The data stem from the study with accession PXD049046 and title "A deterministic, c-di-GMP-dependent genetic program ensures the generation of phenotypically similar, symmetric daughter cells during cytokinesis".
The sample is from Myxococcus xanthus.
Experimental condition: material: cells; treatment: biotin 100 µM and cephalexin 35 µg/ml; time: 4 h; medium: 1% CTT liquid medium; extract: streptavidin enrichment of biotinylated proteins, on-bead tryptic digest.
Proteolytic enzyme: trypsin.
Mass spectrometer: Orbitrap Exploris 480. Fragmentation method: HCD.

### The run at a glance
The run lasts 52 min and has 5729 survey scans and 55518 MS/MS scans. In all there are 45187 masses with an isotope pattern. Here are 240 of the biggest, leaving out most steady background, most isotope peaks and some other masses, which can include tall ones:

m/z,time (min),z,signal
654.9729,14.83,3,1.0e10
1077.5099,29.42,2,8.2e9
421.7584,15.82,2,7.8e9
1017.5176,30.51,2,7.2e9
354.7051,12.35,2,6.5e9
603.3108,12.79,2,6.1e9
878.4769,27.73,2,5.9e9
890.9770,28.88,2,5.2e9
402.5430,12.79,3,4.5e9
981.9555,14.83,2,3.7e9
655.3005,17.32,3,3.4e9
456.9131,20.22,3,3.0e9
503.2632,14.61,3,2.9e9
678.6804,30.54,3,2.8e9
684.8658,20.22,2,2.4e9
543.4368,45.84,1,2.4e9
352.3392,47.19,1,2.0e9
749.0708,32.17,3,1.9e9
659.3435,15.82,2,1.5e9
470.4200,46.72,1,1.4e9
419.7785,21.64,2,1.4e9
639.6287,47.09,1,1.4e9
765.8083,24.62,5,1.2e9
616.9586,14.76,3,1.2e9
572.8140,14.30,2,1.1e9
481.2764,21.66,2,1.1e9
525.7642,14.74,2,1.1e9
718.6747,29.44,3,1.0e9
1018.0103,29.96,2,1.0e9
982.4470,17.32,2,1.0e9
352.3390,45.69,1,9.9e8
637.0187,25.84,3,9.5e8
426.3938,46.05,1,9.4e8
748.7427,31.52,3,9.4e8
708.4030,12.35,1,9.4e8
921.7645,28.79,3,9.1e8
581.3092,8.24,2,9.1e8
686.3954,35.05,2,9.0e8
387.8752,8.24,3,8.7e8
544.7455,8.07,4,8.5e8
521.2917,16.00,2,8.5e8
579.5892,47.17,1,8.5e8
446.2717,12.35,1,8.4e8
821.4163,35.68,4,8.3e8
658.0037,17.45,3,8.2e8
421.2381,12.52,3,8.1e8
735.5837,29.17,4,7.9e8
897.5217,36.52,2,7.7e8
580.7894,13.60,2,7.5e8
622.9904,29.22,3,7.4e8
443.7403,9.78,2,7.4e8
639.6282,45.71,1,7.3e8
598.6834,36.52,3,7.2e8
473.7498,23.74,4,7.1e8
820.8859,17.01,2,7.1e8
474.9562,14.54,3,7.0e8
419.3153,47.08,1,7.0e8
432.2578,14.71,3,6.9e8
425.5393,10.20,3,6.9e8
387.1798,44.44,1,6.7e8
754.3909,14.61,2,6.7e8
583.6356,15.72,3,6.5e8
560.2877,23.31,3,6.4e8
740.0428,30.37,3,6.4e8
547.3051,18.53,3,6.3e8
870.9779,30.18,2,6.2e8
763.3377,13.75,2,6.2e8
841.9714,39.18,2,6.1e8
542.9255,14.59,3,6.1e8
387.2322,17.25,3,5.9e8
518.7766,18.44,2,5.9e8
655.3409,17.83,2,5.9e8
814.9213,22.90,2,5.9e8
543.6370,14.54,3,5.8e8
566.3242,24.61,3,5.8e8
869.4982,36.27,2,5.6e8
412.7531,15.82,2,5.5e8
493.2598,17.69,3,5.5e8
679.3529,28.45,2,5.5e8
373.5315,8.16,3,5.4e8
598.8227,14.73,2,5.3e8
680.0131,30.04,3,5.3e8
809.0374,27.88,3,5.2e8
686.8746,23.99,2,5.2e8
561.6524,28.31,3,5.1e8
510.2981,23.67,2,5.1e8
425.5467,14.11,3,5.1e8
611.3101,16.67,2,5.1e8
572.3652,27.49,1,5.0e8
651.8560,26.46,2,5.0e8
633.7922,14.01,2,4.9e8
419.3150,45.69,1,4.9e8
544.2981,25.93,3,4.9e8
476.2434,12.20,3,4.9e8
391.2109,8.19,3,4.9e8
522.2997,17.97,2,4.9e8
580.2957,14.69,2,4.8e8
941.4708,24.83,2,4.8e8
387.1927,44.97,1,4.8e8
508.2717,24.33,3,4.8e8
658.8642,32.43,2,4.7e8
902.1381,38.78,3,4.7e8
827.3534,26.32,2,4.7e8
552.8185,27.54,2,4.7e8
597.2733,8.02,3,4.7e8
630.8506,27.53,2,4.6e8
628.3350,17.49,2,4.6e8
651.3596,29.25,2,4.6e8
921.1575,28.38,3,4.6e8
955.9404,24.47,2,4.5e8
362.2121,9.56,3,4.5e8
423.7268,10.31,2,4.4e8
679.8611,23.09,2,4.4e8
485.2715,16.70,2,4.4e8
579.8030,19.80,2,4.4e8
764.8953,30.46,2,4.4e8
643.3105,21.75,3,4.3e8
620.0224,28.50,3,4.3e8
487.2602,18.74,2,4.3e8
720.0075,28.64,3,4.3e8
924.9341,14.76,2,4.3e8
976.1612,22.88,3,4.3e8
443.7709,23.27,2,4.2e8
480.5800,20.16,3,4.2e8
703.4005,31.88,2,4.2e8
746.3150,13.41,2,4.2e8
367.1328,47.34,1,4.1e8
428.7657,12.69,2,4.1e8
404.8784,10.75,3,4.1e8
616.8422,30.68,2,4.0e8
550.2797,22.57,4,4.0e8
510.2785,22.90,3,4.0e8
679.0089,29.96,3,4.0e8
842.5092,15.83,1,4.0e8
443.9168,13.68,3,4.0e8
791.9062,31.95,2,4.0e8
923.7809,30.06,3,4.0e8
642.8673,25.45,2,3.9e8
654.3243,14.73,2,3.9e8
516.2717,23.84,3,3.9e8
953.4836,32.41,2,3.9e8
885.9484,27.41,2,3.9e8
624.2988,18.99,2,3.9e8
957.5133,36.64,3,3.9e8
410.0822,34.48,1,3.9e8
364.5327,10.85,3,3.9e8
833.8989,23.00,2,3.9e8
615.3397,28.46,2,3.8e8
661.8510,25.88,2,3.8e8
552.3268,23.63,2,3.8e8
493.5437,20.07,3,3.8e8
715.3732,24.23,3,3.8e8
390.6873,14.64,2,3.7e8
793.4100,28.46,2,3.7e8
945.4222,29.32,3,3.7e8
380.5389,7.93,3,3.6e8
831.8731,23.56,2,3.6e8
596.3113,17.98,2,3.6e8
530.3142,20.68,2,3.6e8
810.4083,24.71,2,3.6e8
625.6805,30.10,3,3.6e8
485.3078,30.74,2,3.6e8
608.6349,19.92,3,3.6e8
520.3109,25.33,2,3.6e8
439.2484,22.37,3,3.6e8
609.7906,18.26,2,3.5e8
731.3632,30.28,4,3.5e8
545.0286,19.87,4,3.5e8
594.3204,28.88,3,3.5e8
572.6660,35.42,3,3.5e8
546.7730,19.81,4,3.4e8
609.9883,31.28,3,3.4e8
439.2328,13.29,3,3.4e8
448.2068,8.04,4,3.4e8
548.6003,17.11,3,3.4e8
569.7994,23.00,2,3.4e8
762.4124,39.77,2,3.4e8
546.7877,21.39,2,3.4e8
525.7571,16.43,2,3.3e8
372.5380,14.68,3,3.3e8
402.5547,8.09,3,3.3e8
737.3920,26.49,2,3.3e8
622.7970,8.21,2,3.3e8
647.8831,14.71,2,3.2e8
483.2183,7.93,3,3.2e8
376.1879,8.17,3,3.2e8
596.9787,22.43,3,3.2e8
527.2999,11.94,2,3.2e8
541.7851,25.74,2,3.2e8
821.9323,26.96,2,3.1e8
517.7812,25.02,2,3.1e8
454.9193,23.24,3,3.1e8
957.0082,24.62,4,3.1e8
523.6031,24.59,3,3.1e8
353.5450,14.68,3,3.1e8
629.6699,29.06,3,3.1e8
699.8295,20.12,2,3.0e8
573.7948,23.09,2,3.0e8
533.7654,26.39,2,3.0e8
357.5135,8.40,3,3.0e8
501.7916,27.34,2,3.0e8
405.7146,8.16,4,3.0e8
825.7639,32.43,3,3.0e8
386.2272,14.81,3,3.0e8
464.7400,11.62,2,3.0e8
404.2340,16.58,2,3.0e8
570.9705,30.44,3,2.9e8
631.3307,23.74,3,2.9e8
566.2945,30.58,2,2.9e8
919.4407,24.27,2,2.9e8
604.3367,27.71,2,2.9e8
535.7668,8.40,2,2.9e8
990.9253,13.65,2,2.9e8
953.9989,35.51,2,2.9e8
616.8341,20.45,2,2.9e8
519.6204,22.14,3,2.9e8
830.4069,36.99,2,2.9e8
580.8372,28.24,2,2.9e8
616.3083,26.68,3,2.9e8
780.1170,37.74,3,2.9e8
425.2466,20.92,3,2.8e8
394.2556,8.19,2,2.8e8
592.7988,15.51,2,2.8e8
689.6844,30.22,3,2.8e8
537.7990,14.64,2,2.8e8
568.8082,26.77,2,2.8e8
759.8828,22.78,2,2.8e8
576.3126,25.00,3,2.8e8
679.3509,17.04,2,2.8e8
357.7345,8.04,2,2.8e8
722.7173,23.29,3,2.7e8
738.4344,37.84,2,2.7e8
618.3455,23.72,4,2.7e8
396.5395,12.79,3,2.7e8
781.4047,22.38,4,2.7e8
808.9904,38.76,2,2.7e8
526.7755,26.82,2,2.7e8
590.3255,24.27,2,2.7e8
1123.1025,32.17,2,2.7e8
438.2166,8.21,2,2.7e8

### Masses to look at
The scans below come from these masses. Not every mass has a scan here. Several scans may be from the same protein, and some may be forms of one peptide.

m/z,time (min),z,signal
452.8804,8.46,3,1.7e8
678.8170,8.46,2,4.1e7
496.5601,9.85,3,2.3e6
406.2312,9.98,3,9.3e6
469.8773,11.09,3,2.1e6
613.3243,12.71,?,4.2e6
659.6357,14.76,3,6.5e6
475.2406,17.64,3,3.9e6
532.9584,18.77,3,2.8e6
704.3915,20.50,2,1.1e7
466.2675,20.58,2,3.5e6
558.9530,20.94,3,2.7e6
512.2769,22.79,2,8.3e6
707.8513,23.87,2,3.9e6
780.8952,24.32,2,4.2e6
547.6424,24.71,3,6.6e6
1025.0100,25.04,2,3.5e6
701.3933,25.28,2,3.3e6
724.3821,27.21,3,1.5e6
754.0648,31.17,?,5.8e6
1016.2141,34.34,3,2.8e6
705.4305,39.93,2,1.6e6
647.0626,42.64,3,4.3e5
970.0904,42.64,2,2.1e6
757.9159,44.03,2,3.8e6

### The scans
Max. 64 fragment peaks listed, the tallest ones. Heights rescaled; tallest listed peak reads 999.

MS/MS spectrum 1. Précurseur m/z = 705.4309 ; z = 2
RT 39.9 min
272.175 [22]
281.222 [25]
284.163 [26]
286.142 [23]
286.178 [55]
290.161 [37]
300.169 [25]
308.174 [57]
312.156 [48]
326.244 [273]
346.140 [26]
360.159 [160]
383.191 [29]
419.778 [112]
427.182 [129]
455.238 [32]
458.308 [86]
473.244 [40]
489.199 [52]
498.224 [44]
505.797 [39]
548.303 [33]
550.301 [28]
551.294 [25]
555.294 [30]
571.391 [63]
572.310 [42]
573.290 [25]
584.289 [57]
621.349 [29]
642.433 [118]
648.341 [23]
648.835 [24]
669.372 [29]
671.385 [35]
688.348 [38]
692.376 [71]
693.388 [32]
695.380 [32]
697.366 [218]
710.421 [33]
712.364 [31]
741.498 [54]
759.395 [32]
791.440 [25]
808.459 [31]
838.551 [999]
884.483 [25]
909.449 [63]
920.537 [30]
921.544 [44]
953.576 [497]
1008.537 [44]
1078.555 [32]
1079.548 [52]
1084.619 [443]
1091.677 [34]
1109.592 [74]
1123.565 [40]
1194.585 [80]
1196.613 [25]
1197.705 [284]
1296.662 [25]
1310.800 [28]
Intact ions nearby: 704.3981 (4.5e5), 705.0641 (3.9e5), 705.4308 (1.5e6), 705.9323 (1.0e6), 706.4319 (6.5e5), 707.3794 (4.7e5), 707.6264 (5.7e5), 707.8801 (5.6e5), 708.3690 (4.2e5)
Hits: {"VLLMDPVALGLLR": "very high, 99%"}
Source protein: Sigma-54-dependent Fis family transcriptional regulator (HNV28_09175, A0A7Y4IFV7)
Peak identities:
312.156  internal-DPV
326.244  b3
360.159  internal-LMD
383.191  internal-DPVA
419.778  y8^2
458.308  y4
473.244  internal-LLMD
571.391  y5
572.310  b5
642.433  y6
669.372  b6
741.498  y7
838.551  y8
953.576  y9
1084.619  y10
1197.705  y11
1310.800  y12

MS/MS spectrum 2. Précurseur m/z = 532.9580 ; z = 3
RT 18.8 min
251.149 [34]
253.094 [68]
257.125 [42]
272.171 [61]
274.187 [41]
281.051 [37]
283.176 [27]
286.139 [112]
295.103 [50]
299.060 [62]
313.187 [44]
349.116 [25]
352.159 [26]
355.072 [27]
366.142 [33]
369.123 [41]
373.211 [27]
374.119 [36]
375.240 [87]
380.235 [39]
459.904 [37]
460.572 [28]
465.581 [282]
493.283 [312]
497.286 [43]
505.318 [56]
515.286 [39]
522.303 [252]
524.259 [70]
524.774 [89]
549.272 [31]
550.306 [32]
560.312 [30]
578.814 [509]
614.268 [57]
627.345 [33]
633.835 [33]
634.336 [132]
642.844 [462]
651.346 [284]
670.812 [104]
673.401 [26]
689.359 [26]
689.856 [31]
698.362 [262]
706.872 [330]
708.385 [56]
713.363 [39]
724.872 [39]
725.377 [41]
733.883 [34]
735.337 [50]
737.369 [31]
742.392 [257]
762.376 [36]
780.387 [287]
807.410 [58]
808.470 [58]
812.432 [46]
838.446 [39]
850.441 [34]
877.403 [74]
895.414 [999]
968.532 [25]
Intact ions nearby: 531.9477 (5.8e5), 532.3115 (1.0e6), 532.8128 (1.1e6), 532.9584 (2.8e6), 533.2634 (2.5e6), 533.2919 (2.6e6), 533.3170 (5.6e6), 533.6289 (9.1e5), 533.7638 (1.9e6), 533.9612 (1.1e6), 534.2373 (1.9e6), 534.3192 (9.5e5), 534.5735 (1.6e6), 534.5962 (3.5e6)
Hits: {"LAQQGNPEAIRFPR": "very high, 99%"}
Source protein: tRNA N6-adenosine threonylcarbamoyltransferase (tsaD, A0AAE6KRH1)
Peak identities:
272.171  y2
313.187  b3
380.235  y6^2
493.283  y8^2
550.306  y9^2
578.814  y10^2
633.835  y11-H2O^2
634.336  y11-NH3^2
642.844  y11^2
698.362  y12-NH3^2
706.872  y12^2
733.883  y13-NH3^2
742.392  y13^2
968.532  y8-NH3

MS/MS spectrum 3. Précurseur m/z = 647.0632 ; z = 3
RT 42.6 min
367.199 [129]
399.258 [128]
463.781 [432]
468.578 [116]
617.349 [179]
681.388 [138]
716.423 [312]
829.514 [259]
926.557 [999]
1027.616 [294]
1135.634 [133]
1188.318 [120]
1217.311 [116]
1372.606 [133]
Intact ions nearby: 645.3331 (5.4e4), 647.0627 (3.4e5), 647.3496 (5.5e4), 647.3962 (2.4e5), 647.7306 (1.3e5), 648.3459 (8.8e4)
Hits: {"IATLVSLTLTPLVIEEVK": "high, 90%"}
Source protein: L-erythro-3,5-diaminohexanoate dehydrogenase (HNV28_02880, A0A7Y4IER3)
Peak identities:
399.258  b4
463.781  y8^2
617.349  y5
716.423  y6
829.514  y7
926.557  y8
1027.616  y9

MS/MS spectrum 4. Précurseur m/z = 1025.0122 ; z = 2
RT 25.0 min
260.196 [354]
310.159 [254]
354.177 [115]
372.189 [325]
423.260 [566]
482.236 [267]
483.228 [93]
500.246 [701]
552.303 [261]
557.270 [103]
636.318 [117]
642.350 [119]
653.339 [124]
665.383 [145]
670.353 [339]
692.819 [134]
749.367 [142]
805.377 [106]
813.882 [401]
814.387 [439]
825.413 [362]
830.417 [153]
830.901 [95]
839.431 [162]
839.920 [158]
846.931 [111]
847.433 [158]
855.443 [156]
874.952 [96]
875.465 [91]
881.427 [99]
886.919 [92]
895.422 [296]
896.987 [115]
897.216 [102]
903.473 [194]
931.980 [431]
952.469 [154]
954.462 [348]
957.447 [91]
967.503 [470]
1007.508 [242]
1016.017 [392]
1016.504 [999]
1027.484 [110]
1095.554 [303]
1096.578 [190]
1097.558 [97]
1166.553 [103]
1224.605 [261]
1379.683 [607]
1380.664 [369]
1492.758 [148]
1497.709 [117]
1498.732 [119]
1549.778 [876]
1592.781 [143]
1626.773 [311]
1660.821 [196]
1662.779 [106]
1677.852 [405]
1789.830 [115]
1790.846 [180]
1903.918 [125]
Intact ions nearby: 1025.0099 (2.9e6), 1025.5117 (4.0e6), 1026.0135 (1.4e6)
Hits: {"DAGKQGLK(bio)AEC(cam)LEYIK": "low, 50%", "other": "low, 50%"}
Source protein: MbtH-like domain protein (MXAN_3118, Q1D7Q2), if the peptide is right
Peak identities:
260.196  y2
354.177  b4-H2O
372.189  b4
423.260  y3
482.236  b5-H2O
483.228  b5-NH3
500.246  b5
552.303  y4
557.270  b6
665.383  y5
670.353  b7
692.819  b11^2
749.367  b12^2
805.377  b13-NH3^2
813.882  b13^2
814.387  b13^2 M+1
825.413  y6
830.417  y12-H2O^2
830.901  y12-NH3^2
839.431  y12^2
886.919  b14-NH3^2
895.422  b14^2
903.473  y13^2
931.980  y14^2
954.462  y7
967.503  y15^2
1007.508  b8-NH3
1016.017  p-H2O^2
1016.504  p-NH3^2
1095.554  b9
1224.605  b10
1379.683  y9
1492.758  y10
1497.709  b12
1549.778  y11
1626.773  b13
1660.821  y12-NH3
1677.852  y12
1789.830  b14
1790.846  b14 M+1

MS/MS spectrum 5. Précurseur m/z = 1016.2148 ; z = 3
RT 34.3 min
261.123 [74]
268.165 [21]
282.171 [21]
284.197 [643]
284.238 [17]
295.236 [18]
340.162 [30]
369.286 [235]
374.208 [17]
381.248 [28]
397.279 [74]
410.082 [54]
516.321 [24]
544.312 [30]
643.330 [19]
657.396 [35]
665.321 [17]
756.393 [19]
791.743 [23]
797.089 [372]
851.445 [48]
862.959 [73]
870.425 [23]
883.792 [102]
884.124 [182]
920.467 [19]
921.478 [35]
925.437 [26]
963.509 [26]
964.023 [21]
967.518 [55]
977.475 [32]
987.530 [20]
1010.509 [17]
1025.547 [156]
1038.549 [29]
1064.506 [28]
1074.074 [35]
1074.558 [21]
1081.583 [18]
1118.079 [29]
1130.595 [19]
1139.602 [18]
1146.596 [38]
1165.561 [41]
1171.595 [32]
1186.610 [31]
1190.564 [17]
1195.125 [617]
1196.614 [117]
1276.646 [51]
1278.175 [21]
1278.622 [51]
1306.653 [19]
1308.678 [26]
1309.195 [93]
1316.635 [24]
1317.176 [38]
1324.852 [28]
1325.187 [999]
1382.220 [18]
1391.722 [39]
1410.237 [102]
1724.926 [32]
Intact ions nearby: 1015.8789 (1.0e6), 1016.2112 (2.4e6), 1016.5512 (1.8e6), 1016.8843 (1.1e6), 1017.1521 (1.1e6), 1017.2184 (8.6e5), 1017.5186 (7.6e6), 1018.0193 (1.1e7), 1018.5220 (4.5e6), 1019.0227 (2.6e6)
Hits: {"ILGLPYPGGQPIDQLAQQGNPEAIRFPR with an M+1 precursor": "high, 90%"}
Source protein: tRNA N6-adenosine threonylcarbamoyltransferase (tsaD, A0AAE6KRH1)
Peak identities:
261.123  internal-PY
268.165  internal-GLP
284.197  b3
340.162  internal-PGGQ
369.286  a4
374.208  internal-LPY
381.248  internal-LGLP
397.279  b4
657.396  b6
862.959  y15^2
920.467  y16^2
921.478  y25^3
1025.547  y18^2
1081.583  y9-H2O
1118.079  y20^2
1139.602  y10-NH3
1146.596  y21^2
1186.610  y22-NH3^2
1195.125  y22^2
1276.646  y23^2
1325.187  y24^2
1410.237  y26^2
1724.926  y15

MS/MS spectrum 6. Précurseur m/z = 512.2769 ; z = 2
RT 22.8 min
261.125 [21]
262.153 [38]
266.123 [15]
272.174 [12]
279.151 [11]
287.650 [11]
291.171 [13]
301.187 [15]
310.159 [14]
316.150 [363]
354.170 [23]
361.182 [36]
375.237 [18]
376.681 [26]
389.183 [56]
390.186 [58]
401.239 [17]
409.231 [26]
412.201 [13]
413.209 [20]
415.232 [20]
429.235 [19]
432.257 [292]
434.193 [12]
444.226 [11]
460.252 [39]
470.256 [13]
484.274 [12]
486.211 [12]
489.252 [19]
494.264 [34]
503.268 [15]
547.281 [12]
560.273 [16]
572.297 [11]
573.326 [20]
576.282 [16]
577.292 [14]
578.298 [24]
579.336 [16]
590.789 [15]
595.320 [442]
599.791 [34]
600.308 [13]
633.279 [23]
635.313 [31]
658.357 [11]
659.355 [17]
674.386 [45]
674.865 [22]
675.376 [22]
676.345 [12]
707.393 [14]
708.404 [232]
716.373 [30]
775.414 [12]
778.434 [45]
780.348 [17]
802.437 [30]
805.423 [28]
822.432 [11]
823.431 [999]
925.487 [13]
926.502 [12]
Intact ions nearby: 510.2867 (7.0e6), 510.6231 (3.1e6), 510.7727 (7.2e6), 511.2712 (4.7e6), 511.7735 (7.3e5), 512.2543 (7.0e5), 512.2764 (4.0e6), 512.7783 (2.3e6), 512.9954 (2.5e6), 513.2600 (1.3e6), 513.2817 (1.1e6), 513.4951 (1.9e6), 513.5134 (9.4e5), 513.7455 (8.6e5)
Hits: {"SIDLYGLSR": "very high, 99%"}
Source protein: L-erythro-3,5-diaminohexanoate dehydrogenase (HNV28_02880, A0A7Y4IER3)
Peak identities:
262.153  y2
316.150  b3
375.237  y3
401.239  a4
415.232  y4-NH3
429.235  b4
432.257  y4
460.252  y8-NH3^2
503.268  p-H2O^2
578.298  y5-NH3
595.320  y5
708.404  y6
805.423  y7-H2O
823.431  y7
Likely co-fragmented peptide: GFSHGFFAGSDHQTLVEGR, 4+, precursor 512.99. Ions: y3 361.182, b5 486.211, b6 633.279, y6 674.386, b7 780.348, y7 802.437

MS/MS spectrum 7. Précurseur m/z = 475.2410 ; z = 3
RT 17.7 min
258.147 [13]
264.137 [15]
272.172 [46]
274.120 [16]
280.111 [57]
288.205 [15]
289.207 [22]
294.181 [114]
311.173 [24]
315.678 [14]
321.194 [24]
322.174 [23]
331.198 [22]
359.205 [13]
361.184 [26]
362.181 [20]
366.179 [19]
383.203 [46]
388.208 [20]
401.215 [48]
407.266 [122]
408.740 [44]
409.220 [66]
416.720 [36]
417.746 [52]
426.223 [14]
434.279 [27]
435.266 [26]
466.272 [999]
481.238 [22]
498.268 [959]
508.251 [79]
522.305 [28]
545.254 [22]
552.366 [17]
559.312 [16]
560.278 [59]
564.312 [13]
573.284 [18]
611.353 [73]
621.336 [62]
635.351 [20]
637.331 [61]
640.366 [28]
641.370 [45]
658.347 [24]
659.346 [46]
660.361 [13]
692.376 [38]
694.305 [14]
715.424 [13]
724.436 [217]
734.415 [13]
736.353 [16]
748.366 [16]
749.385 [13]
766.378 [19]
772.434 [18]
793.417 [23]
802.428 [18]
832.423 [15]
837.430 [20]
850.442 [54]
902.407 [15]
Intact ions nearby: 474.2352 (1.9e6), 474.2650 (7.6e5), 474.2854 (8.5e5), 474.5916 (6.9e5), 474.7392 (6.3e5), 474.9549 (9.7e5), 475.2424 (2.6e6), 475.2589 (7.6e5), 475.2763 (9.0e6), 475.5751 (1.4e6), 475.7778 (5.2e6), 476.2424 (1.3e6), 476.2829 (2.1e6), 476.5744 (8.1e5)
Hits: {"ASKEELEDLYAR": "high, 90%"}
Source protein: Probable ATP-binding protein YbiT (HNV28_23455, A0A7Y4ILD8)
Peak identities:
409.220  y3
508.251  b9^2
522.305  y4
545.254  b5
560.278  y9-H2O^2
637.331  y5
658.347  b6
748.366  y6-H2O
766.378  y6
902.407  b8

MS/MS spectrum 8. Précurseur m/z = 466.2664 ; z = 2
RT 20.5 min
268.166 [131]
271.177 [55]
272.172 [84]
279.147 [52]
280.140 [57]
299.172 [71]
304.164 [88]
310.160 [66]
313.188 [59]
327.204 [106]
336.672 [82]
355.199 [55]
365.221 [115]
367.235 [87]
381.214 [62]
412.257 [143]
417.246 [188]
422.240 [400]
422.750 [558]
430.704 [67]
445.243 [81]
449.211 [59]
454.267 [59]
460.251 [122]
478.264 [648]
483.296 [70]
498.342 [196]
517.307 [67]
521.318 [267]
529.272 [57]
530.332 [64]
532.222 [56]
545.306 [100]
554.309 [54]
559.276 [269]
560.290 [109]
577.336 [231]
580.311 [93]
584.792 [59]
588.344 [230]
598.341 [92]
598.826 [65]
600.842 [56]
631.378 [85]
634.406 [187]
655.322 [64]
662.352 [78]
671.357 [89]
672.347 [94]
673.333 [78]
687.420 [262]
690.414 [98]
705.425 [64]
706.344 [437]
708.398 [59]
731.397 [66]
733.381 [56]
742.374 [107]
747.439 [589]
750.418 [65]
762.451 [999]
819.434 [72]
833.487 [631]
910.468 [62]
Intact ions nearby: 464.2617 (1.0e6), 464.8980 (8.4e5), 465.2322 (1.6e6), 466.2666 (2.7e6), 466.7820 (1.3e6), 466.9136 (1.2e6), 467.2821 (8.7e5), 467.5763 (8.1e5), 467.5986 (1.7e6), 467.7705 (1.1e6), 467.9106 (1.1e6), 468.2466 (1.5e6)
Hits: {"SPGLVPFSK": "very high, 99%"}
Source protein: Penicillin acylase family protein (MXAN_2906, Q1D8A6)
Peak identities:
268.166  internal-PGL
327.204  a4
355.199  b4
365.221  y7-H2O^2
367.235  internal-PGLV
381.214  y3
422.750  y8^2
454.267  b5
460.251  y4-H2O
478.264  y4
577.336  y5
690.414  y6
747.439  y7

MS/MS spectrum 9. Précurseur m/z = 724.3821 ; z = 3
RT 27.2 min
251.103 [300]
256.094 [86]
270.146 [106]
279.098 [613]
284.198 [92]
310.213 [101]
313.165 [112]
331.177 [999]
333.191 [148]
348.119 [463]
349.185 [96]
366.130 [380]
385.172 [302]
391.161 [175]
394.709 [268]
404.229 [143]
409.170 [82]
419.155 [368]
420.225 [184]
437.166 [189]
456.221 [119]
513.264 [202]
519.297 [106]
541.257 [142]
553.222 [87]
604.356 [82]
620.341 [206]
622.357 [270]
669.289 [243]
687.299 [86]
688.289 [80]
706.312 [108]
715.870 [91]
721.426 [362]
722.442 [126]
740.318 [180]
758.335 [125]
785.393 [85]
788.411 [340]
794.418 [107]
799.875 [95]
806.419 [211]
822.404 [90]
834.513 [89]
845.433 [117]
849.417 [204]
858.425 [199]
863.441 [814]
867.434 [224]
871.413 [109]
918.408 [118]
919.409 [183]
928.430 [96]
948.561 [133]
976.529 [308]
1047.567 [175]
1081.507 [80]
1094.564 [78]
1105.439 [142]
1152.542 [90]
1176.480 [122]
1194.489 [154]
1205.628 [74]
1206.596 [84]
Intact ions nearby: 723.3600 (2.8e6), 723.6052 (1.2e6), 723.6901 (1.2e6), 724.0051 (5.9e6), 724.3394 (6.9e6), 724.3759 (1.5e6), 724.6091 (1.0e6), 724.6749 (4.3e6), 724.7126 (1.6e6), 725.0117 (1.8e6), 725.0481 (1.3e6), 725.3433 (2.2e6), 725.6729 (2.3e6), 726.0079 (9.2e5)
Hits: {"IPIHGGGNYDGAANIVGFGTLK": "high, 90%"}
Source protein: Penicillin acylase family protein (MXAN_2906, Q1D8A6)
Peak identities:
541.257  b11^2
604.356  y6-H2O
622.357  y6
721.426  y7
834.513  y8
948.561  y9
1081.507  b11
1152.542  b12

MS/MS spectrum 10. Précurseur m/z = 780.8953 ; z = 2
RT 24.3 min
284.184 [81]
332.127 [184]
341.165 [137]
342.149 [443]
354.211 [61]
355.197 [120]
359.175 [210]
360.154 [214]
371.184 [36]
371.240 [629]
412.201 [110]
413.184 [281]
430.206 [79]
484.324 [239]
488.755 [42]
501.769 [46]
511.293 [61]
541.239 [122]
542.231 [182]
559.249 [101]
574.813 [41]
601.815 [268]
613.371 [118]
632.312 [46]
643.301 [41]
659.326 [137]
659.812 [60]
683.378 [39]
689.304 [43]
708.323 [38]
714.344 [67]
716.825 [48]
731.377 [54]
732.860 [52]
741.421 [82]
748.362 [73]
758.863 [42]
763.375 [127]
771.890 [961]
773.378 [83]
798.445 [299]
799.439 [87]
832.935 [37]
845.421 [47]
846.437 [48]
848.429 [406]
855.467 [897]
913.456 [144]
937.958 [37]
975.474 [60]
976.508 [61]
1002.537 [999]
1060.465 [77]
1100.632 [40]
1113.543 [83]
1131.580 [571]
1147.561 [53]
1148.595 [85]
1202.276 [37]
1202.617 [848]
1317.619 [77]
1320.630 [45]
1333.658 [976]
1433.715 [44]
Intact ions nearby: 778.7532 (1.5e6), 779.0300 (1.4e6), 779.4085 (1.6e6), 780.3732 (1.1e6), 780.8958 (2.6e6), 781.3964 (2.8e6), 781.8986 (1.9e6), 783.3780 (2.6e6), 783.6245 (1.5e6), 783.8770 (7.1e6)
Hits: {"QVMAEFGGQELPVR": "very high, 99%"}
Source protein: Cytidine deaminase (HNV28_16265, A0A4Y6CLD3)
Peak identities:
332.127  internal-MAE
341.165  b3-H2O
342.149  b3-NH3
354.211  y3-NH3
359.175  b3
371.240  y3
412.201  b4-H2O
413.184  b4-NH3
484.324  y4
501.769  y9^2
541.239  b5-H2O
542.231  b5-NH3
559.249  b5
601.815  y11^2
613.371  y5
741.421  y6
771.890  p-H2O^2
798.445  y7
855.467  y8
1002.537  y9
1131.580  y10
1202.617  y11
1333.658  y12

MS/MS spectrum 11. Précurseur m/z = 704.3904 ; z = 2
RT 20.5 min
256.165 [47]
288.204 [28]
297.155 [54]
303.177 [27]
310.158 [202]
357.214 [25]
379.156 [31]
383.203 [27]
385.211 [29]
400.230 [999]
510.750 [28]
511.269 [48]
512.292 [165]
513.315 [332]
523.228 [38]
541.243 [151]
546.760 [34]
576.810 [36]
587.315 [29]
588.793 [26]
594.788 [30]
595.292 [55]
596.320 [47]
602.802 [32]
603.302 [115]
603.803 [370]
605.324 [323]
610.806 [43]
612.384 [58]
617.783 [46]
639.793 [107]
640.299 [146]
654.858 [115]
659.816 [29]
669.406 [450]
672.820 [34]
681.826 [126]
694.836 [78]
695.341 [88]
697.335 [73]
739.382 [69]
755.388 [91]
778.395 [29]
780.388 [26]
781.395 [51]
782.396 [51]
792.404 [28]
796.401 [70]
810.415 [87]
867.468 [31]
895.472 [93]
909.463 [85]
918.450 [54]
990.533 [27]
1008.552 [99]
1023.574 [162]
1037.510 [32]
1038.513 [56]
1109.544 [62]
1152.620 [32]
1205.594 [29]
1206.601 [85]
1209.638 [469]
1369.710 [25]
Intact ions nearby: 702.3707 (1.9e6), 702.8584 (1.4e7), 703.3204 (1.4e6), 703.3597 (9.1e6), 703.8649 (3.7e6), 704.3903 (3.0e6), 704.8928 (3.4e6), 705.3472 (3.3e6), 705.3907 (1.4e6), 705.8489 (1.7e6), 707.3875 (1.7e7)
Hits: {"VVGEK(bio)GVLPQR": "high, 90%"}
Source protein: L-erythro-3,5-diaminohexanoate dehydrogenase (HNV28_02880, A0A7Y4IER3)
Peak identities:
256.165  b3
303.177  y2
357.214  a4
383.203  y3-NH3
385.211  b4
400.230  y3
511.269  internal-K(bio)GV
512.292  y7^2
513.315  y4
541.243  internal-GEK(bio)
576.810  y8^2
596.320  y9-H2O^2
605.324  y9^2
612.384  y5
654.858  y10^2
669.406  y6
739.382  b5
778.395  b6-H2O
796.401  b6
895.472  b7
990.533  b8-H2O
1008.552  b8
1023.574  y7
1152.620  y8
1209.638  y9

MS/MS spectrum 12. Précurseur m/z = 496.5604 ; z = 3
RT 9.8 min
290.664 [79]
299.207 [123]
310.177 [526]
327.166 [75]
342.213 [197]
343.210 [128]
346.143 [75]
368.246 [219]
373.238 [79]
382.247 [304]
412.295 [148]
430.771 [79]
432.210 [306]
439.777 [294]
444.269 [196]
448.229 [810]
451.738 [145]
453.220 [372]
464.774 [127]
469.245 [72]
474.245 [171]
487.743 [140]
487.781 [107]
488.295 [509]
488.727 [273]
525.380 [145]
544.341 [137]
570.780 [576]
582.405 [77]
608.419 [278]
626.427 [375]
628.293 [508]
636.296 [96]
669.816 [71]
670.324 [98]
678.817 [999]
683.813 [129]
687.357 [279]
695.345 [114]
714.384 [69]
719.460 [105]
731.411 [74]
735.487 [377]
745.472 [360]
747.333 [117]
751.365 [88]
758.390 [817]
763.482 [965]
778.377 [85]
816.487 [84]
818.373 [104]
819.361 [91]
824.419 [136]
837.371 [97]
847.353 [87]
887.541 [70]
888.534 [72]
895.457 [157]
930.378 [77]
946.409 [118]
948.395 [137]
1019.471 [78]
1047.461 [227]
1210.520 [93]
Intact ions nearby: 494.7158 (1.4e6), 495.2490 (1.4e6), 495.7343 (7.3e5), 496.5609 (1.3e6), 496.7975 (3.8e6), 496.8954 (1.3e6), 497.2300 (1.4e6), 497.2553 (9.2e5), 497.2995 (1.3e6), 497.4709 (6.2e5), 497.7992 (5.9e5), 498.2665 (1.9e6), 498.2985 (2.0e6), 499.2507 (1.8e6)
Hits: {"MTDEREDTTVYK": "high, 90%"}
Source protein: MbtH-like domain protein (MXAN_3118, Q1D7Q2)
Peak identities:
310.177  y2
570.780  y9^2
628.293  y10^2
669.816  y11-H2O^2
678.817  y11^2

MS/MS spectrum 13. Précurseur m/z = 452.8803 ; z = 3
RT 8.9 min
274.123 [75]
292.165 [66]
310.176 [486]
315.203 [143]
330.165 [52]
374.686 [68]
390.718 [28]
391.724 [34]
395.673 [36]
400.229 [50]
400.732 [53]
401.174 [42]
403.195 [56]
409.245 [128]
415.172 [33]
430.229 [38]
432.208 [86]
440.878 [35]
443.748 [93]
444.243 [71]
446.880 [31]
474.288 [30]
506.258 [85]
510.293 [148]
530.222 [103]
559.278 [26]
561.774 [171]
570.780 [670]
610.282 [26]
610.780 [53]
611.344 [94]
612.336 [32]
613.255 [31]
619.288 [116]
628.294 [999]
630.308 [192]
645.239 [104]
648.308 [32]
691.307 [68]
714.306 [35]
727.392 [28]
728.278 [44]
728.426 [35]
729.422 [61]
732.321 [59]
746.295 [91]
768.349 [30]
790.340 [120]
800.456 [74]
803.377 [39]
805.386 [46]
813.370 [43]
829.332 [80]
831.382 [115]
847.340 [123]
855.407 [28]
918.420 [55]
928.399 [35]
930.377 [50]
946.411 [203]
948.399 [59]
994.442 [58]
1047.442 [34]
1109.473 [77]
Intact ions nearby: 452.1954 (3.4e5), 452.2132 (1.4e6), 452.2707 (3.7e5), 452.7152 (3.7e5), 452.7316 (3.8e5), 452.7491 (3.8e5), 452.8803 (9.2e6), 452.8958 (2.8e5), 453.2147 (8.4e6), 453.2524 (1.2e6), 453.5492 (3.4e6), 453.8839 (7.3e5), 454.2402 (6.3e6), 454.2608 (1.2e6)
Compared with scan 12, the neutral mass is about 131.04 Da lighter. The peaks in common include that scan's y2, y9^2 and y10^2.
Hits: {"TDEREDTTVYK": "very high, 99%"}
Source protein: MbtH-like domain protein (MXAN_3118, Q1D7Q2)
Peak identities:
292.165  y2-H2O
310.176  y2
409.245  y3
415.172  b7-H2O^2
446.880  p-H2O^3
506.258  y8^2
510.293  y4
530.222  internal-DERE
561.774  y9-H2O^2
570.780  y9^2
611.344  y5
613.255  b5-H2O
619.288  y10-H2O^2
628.294  y10^2
728.278  b6-H2O
746.295  b6
829.332  b7-H2O
847.340  b7
855.407  y7
930.377  b8-H2O
948.399  b8
Likely co-fragmented peptide: LC(cam)AEDPAK, 2+, precursor 452.21. Ions: b2 274.123, y3 315.203, y4 430.229, y6 630.308, y7 790.340

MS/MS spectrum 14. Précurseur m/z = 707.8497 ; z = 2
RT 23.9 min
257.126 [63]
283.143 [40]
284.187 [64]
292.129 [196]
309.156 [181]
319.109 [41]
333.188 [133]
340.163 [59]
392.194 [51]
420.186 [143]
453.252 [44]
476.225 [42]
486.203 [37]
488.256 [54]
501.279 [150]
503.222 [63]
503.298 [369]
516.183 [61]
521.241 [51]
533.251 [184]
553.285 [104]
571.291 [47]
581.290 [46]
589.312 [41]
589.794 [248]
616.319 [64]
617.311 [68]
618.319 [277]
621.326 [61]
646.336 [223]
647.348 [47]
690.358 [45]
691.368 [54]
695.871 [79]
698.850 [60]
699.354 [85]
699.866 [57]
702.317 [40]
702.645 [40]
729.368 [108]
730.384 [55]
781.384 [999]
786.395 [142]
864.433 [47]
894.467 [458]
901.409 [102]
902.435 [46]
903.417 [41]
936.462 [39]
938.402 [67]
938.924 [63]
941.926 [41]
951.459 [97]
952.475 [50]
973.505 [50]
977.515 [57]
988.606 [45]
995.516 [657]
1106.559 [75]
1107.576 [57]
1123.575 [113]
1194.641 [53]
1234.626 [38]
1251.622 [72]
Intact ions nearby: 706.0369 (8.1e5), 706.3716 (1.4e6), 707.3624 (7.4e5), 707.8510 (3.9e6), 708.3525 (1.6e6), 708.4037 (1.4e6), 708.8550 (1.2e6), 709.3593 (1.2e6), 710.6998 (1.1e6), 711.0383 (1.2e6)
Hits: {"YGAQTIYDGLTGR": "very high, 99%"}
Source protein: Probable ATP-binding protein YbiT (HNV28_23455, A0A7Y4ILD8)
Peak identities:
257.126  internal-GAQ
292.129  b3
333.188  y3
392.194  a4
420.186  b4
503.222  b5-H2O
503.298  y5
521.241  b5
553.285  y10-H2O^2
617.311  y12-H2O^2
618.319  y6
698.850  p-H2O^2
699.354  p-H2O^2 M+1
781.384  y7
894.467  y8
977.515  y9-H2O
995.516  y9
1106.559  y10-NH3
1123.575  y10
1251.622  y12

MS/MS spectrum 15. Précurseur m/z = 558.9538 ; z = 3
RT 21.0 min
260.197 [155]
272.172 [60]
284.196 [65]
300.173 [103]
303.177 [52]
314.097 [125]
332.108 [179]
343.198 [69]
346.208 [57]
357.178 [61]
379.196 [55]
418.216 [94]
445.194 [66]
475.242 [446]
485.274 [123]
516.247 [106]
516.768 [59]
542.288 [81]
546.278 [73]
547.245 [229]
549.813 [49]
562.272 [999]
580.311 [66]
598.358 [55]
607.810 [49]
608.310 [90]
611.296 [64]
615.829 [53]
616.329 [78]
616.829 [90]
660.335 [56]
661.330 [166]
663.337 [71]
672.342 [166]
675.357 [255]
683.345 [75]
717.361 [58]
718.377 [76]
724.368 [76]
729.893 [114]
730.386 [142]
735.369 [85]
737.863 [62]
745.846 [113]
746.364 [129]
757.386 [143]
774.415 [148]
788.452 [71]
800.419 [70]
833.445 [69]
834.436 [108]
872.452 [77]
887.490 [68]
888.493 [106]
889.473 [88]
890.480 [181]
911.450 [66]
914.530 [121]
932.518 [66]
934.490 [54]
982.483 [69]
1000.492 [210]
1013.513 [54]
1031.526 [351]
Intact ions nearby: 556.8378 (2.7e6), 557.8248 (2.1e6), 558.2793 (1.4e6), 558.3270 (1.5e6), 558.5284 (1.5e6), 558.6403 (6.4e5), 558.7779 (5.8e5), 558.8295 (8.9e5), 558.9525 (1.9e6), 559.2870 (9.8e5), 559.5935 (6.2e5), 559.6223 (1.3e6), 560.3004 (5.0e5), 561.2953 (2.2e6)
Hits: {"DTDLAKPTSALSGGWR": "very high, 99%"}
Source protein: Probable ATP-binding protein YbiT (HNV28_23455, A0A7Y4ILD8)
Peak identities:
314.097  b3-H2O
332.108  b3
357.178  internal-PTSA
418.216  y3
445.194  b4
475.242  y4
562.272  y5
580.311  y11^2
615.829  y12^2
616.329  y12^2 M+1
616.829  y12^2 M+2
675.357  y6
729.893  y14^2
911.450  b9-H2O
934.490  y9
982.483  b10-H2O
1000.492  b10
1013.513  y10-H2O
1031.526  y10
Likely co-fragmented peptide: EKLNHHPVQMQMPIGAEDR, 4+, precursor 558.28. Ions: b4 485.274, y5 547.245, y6 660.335, y7 757.386

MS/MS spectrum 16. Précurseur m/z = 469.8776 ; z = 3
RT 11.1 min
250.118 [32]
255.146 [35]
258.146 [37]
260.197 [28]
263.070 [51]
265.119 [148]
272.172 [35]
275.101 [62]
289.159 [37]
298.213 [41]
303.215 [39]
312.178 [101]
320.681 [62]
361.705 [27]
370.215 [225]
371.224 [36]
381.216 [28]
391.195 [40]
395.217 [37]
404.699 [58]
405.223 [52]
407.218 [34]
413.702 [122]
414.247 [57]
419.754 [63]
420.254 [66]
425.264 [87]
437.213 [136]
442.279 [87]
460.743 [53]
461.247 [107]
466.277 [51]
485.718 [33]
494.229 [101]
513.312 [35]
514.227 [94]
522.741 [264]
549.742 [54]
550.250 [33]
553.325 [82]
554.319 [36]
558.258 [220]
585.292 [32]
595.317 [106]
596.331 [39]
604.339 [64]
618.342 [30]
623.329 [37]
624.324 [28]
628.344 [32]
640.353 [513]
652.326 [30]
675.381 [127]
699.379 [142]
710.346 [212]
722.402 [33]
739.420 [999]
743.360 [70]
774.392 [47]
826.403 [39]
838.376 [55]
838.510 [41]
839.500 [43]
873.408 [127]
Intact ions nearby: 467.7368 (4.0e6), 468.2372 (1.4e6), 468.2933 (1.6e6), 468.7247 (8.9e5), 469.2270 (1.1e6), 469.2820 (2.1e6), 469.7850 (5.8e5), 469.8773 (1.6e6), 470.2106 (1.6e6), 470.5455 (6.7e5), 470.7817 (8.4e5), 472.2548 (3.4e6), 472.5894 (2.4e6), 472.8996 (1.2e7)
Hits: {"EYAGNYDEYKR": "very high, 99%"}
Source protein: Probable ATP-binding protein YbiT (HNV28_23455, A0A7Y4ILD8)
Peak identities:
265.119  a2
275.101  b2-H2O
289.159  y4-H2O^2
303.215  y2
437.213  y6^2
466.277  y3
485.718  y7-NH3^2
494.229  y7^2
514.227  y8-NH3^2
522.741  y8^2
549.742  y9-NH3^2
558.258  y9^2
595.317  y4
710.346  y5
873.408  y6
Likely co-fragmented peptide: VVVSQLHR, 2+, precursor 469.28. Ions: b3 298.213, y2 312.178, y3 425.264, y5 640.353, y6 739.420

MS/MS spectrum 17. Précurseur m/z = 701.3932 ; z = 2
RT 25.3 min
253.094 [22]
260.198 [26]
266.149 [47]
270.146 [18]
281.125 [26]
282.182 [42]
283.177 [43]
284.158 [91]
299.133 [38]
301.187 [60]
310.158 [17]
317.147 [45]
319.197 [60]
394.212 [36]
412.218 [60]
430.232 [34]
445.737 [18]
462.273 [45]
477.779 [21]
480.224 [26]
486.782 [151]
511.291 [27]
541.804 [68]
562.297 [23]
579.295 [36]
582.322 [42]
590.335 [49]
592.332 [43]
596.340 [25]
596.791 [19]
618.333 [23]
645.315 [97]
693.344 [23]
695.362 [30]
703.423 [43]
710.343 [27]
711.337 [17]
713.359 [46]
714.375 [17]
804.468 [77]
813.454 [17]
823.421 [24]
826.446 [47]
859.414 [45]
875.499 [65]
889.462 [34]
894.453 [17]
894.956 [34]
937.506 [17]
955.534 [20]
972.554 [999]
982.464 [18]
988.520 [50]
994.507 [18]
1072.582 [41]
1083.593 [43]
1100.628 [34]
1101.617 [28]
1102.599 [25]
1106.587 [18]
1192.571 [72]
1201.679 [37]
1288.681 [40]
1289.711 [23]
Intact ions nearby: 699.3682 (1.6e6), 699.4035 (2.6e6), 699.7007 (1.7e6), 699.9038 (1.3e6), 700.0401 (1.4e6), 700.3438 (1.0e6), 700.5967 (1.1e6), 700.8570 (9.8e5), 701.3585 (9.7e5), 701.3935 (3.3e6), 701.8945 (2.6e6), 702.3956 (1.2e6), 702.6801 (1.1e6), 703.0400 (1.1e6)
Hits: {"ISTQPATLQAMLK": "very high, 99%"}
Source protein: Penicillin acylase family protein (MXAN_2906, Q1D8A6)
Peak identities:
260.198  y2
270.146  internal-PAT
284.158  b3-H2O
317.147  internal-STQ
412.218  b4-H2O
430.232  b4
462.273  y4
477.779  y9-H2O^2
486.782  y9^2
511.291  internal-PATLQ
541.804  y10-H2O^2
582.322  internal-PATLQA
590.335  y5
592.332  y11-H2O^2
703.423  y6
804.468  y7
875.499  y8
955.534  y9-NH3
972.554  y9
994.507  b10-NH3
1083.593  y10-NH3
1100.628  y10
1201.679  y11
1288.681  y12

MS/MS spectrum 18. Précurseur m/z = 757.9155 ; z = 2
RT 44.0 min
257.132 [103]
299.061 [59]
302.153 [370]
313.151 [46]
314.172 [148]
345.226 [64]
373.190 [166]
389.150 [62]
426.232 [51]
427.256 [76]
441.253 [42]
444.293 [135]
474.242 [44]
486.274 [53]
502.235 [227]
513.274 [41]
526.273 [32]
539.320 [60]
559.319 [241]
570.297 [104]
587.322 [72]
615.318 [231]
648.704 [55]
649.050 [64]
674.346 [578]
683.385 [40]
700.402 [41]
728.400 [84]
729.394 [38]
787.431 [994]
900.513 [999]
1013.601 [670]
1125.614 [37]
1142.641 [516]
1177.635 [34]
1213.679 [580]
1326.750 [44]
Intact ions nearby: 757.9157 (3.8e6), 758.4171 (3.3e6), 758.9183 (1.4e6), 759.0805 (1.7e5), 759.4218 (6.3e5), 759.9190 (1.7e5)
Hits: {"GMIAELLIDDVVAR": "very high, 99%"}
Source protein: Penicillin acylase family protein (MXAN_2906, Q1D8A6)
Peak identities:
302.153  b3
314.172  internal-IAE
345.226  y3
373.190  b4
427.256  internal-IAEL
444.293  y4
502.235  b5
559.319  y5
587.322  a6
615.318  b6
674.346  y6
700.402  a7
728.400  b7
787.431  y7
900.513  y8
1013.601  y9
1125.614  y10-NH3
1142.641  y10
1213.679  y11
1326.750  y12

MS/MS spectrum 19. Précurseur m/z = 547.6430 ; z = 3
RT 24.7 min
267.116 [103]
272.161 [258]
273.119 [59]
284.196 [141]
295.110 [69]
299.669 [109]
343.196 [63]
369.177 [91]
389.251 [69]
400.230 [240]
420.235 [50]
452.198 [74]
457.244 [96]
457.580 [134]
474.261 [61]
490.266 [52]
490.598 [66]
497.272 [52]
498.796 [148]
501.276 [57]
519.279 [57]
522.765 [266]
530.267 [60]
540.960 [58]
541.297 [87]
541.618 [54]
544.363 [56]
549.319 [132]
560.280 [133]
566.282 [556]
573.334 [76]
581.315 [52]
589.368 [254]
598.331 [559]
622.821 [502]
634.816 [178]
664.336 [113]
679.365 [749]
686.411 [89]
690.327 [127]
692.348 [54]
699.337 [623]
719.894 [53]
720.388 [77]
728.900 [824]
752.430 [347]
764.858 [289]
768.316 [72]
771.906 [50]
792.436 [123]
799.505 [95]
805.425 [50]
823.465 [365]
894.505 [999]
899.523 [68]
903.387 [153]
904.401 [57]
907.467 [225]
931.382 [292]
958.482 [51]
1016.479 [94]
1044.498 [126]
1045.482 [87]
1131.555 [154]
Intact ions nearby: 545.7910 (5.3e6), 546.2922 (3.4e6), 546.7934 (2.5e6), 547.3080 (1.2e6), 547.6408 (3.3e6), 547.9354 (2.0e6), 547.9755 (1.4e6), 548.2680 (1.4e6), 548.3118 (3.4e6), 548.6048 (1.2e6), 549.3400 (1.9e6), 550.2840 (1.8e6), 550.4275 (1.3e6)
Hits: {"ALVLISHDKDFLNR": "very high, 99%"}
Source protein: Probable ATP-binding protein YbiT (HNV28_23455, A0A7Y4ILD8)
Peak identities:
284.196  b3
522.765  y8^2
549.319  y4
566.282  y9^2
622.821  y10^2
664.336  y5
679.365  y11^2
719.894  y12-H2O^2
720.388  y12-NH3^2
728.900  y12^2
792.436  y6
907.467  y7
1131.555  y9

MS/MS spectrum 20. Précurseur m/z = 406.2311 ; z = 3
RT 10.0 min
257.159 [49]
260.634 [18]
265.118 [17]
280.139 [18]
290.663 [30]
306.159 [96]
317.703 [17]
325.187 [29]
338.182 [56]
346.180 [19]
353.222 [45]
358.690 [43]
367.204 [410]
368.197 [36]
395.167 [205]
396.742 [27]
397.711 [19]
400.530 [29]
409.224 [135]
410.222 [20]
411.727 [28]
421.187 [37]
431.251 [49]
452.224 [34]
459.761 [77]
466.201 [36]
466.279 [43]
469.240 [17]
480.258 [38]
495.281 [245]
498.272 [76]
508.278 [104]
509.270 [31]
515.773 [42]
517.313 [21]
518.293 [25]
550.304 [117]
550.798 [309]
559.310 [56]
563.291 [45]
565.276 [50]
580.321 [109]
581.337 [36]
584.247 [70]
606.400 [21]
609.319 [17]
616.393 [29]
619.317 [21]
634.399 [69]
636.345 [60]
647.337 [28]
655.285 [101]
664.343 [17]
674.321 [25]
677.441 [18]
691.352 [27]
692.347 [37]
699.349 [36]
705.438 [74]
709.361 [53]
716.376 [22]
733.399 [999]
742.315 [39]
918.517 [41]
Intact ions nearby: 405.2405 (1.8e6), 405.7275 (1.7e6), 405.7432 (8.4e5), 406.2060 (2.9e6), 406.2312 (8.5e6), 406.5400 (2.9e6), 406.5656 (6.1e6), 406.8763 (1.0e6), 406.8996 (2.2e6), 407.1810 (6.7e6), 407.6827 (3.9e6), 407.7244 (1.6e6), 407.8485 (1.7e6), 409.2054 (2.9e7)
Hits: no confident match
Part of the spectrum fits: HAADLENYRK, 3+, precursor 406.21. Ions: b3 280.139, b4 395.167, y3 466.279, y4 580.321, y5 709.361

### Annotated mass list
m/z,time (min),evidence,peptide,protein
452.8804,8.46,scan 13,TDEREDTTVYK,MbtH-like domain protein (Q1D7Q2)
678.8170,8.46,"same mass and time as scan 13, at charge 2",TDEREDTTVYK,MbtH-like domain protein (Q1D7Q2)
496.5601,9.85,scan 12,MTDEREDTTVYK,MbtH-like domain protein (Q1D7Q2)
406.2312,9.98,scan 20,unknown,-
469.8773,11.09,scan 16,EYAGNYDEYKR,Probable ATP-binding protein YbiT (A0A7Y4ILD8)
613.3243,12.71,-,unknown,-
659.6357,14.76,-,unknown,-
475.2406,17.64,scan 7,ASKEELEDLYAR,Probable ATP-binding protein YbiT (A0A7Y4ILD8)
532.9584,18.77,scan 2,LAQQGNPEAIRFPR,tsaD
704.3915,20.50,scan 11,VVGEK(bio)GVLPQR,"L-erythro-3,5-diaminohexanoate dehydrogenase (A0A7Y4IER3)"
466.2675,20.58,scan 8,SPGLVPFSK,Penicillin acylase family protein (Q1D8A6)
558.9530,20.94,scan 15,DTDLAKPTSALSGGWR,Probable ATP-binding protein YbiT (A0A7Y4ILD8)
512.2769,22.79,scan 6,SIDLYGLSR,"L-erythro-3,5-diaminohexanoate dehydrogenase (A0A7Y4IER3)"
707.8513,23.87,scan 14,YGAQTIYDGLTGR,Probable ATP-binding protein YbiT (A0A7Y4ILD8)
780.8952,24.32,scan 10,QVMAEFGGQELPVR,Cytidine deaminase (A0A4Y6CLD3)
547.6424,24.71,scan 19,ALVLISHDKDFLNR,Probable ATP-binding protein YbiT (A0A7Y4ILD8)
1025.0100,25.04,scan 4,DAGKQGLK(bio)AEC(cam)LEYIK (only a guess),"MbtH-like domain protein (Q1D7Q2), if the peptide is right"
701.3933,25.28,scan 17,ISTQPATLQAMLK,Penicillin acylase family protein (Q1D8A6)
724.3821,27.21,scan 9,IPIHGGGNYDGAANIVGFGTLK,Penicillin acylase family protein (Q1D8A6)
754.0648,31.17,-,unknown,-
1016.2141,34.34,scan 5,ILGLPYPGGQPIDQLAQQGNPEAIRFPR with an M+1 precursor,tsaD
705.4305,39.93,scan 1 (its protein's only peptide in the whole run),VLLMDPVALGLLR,Sigma-54-dependent Fis family transcriptional regulator (A0A7Y4IFV7) (rests on one peptide)
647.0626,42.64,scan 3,IATLVSLTLTPLVIEEVK,"L-erythro-3,5-diaminohexanoate dehydrogenase (A0A7Y4IER3)"
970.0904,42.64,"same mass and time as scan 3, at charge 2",IATLVSLTLTPLVIEEVK,"L-erythro-3,5-diaminohexanoate dehydrogenase (A0A7Y4IER3)"
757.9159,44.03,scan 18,GMIAELLIDDVVAR,Penicillin acylase family protein (Q1D8A6)

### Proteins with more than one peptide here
- Scans 2 and 5: 2 peptides of tRNA N6-adenosine threonylcarbamoyltransferase (tsaD, A0AAE6KRH1). These scans cover residues 172-199 of its 331 residues.
- Scans 3, 6 and 11: 3 peptides of L-erythro-3,5-diaminohexanoate dehydrogenase (HNV28_02880, A0A7Y4IER3). These scans cover residues 2-21 and 112-129 of its 343 residues.
- Scans 7, 14, 15, 16 and 19: 5 peptides of Probable ATP-binding protein YbiT (HNV28_23455, A0A7Y4ILD8). These scans cover residues 154-169, 212-225, 240-250, 336-348 and 630-641 of its 657 residues.
- Scans 8, 9, 17 and 18: 4 peptides of Penicillin acylase family protein (MXAN_2906, Q1D8A6). These scans cover residues 122-134, 479-487, 567-580 and 702-723 of its 823 residues.
- Scans 12 and 13: 2 peptides of MbtH-like domain protein (MXAN_3118, Q1D7Q2). These scans cover residues 1-12 of its 71 residues. Scan 4 may belong here too.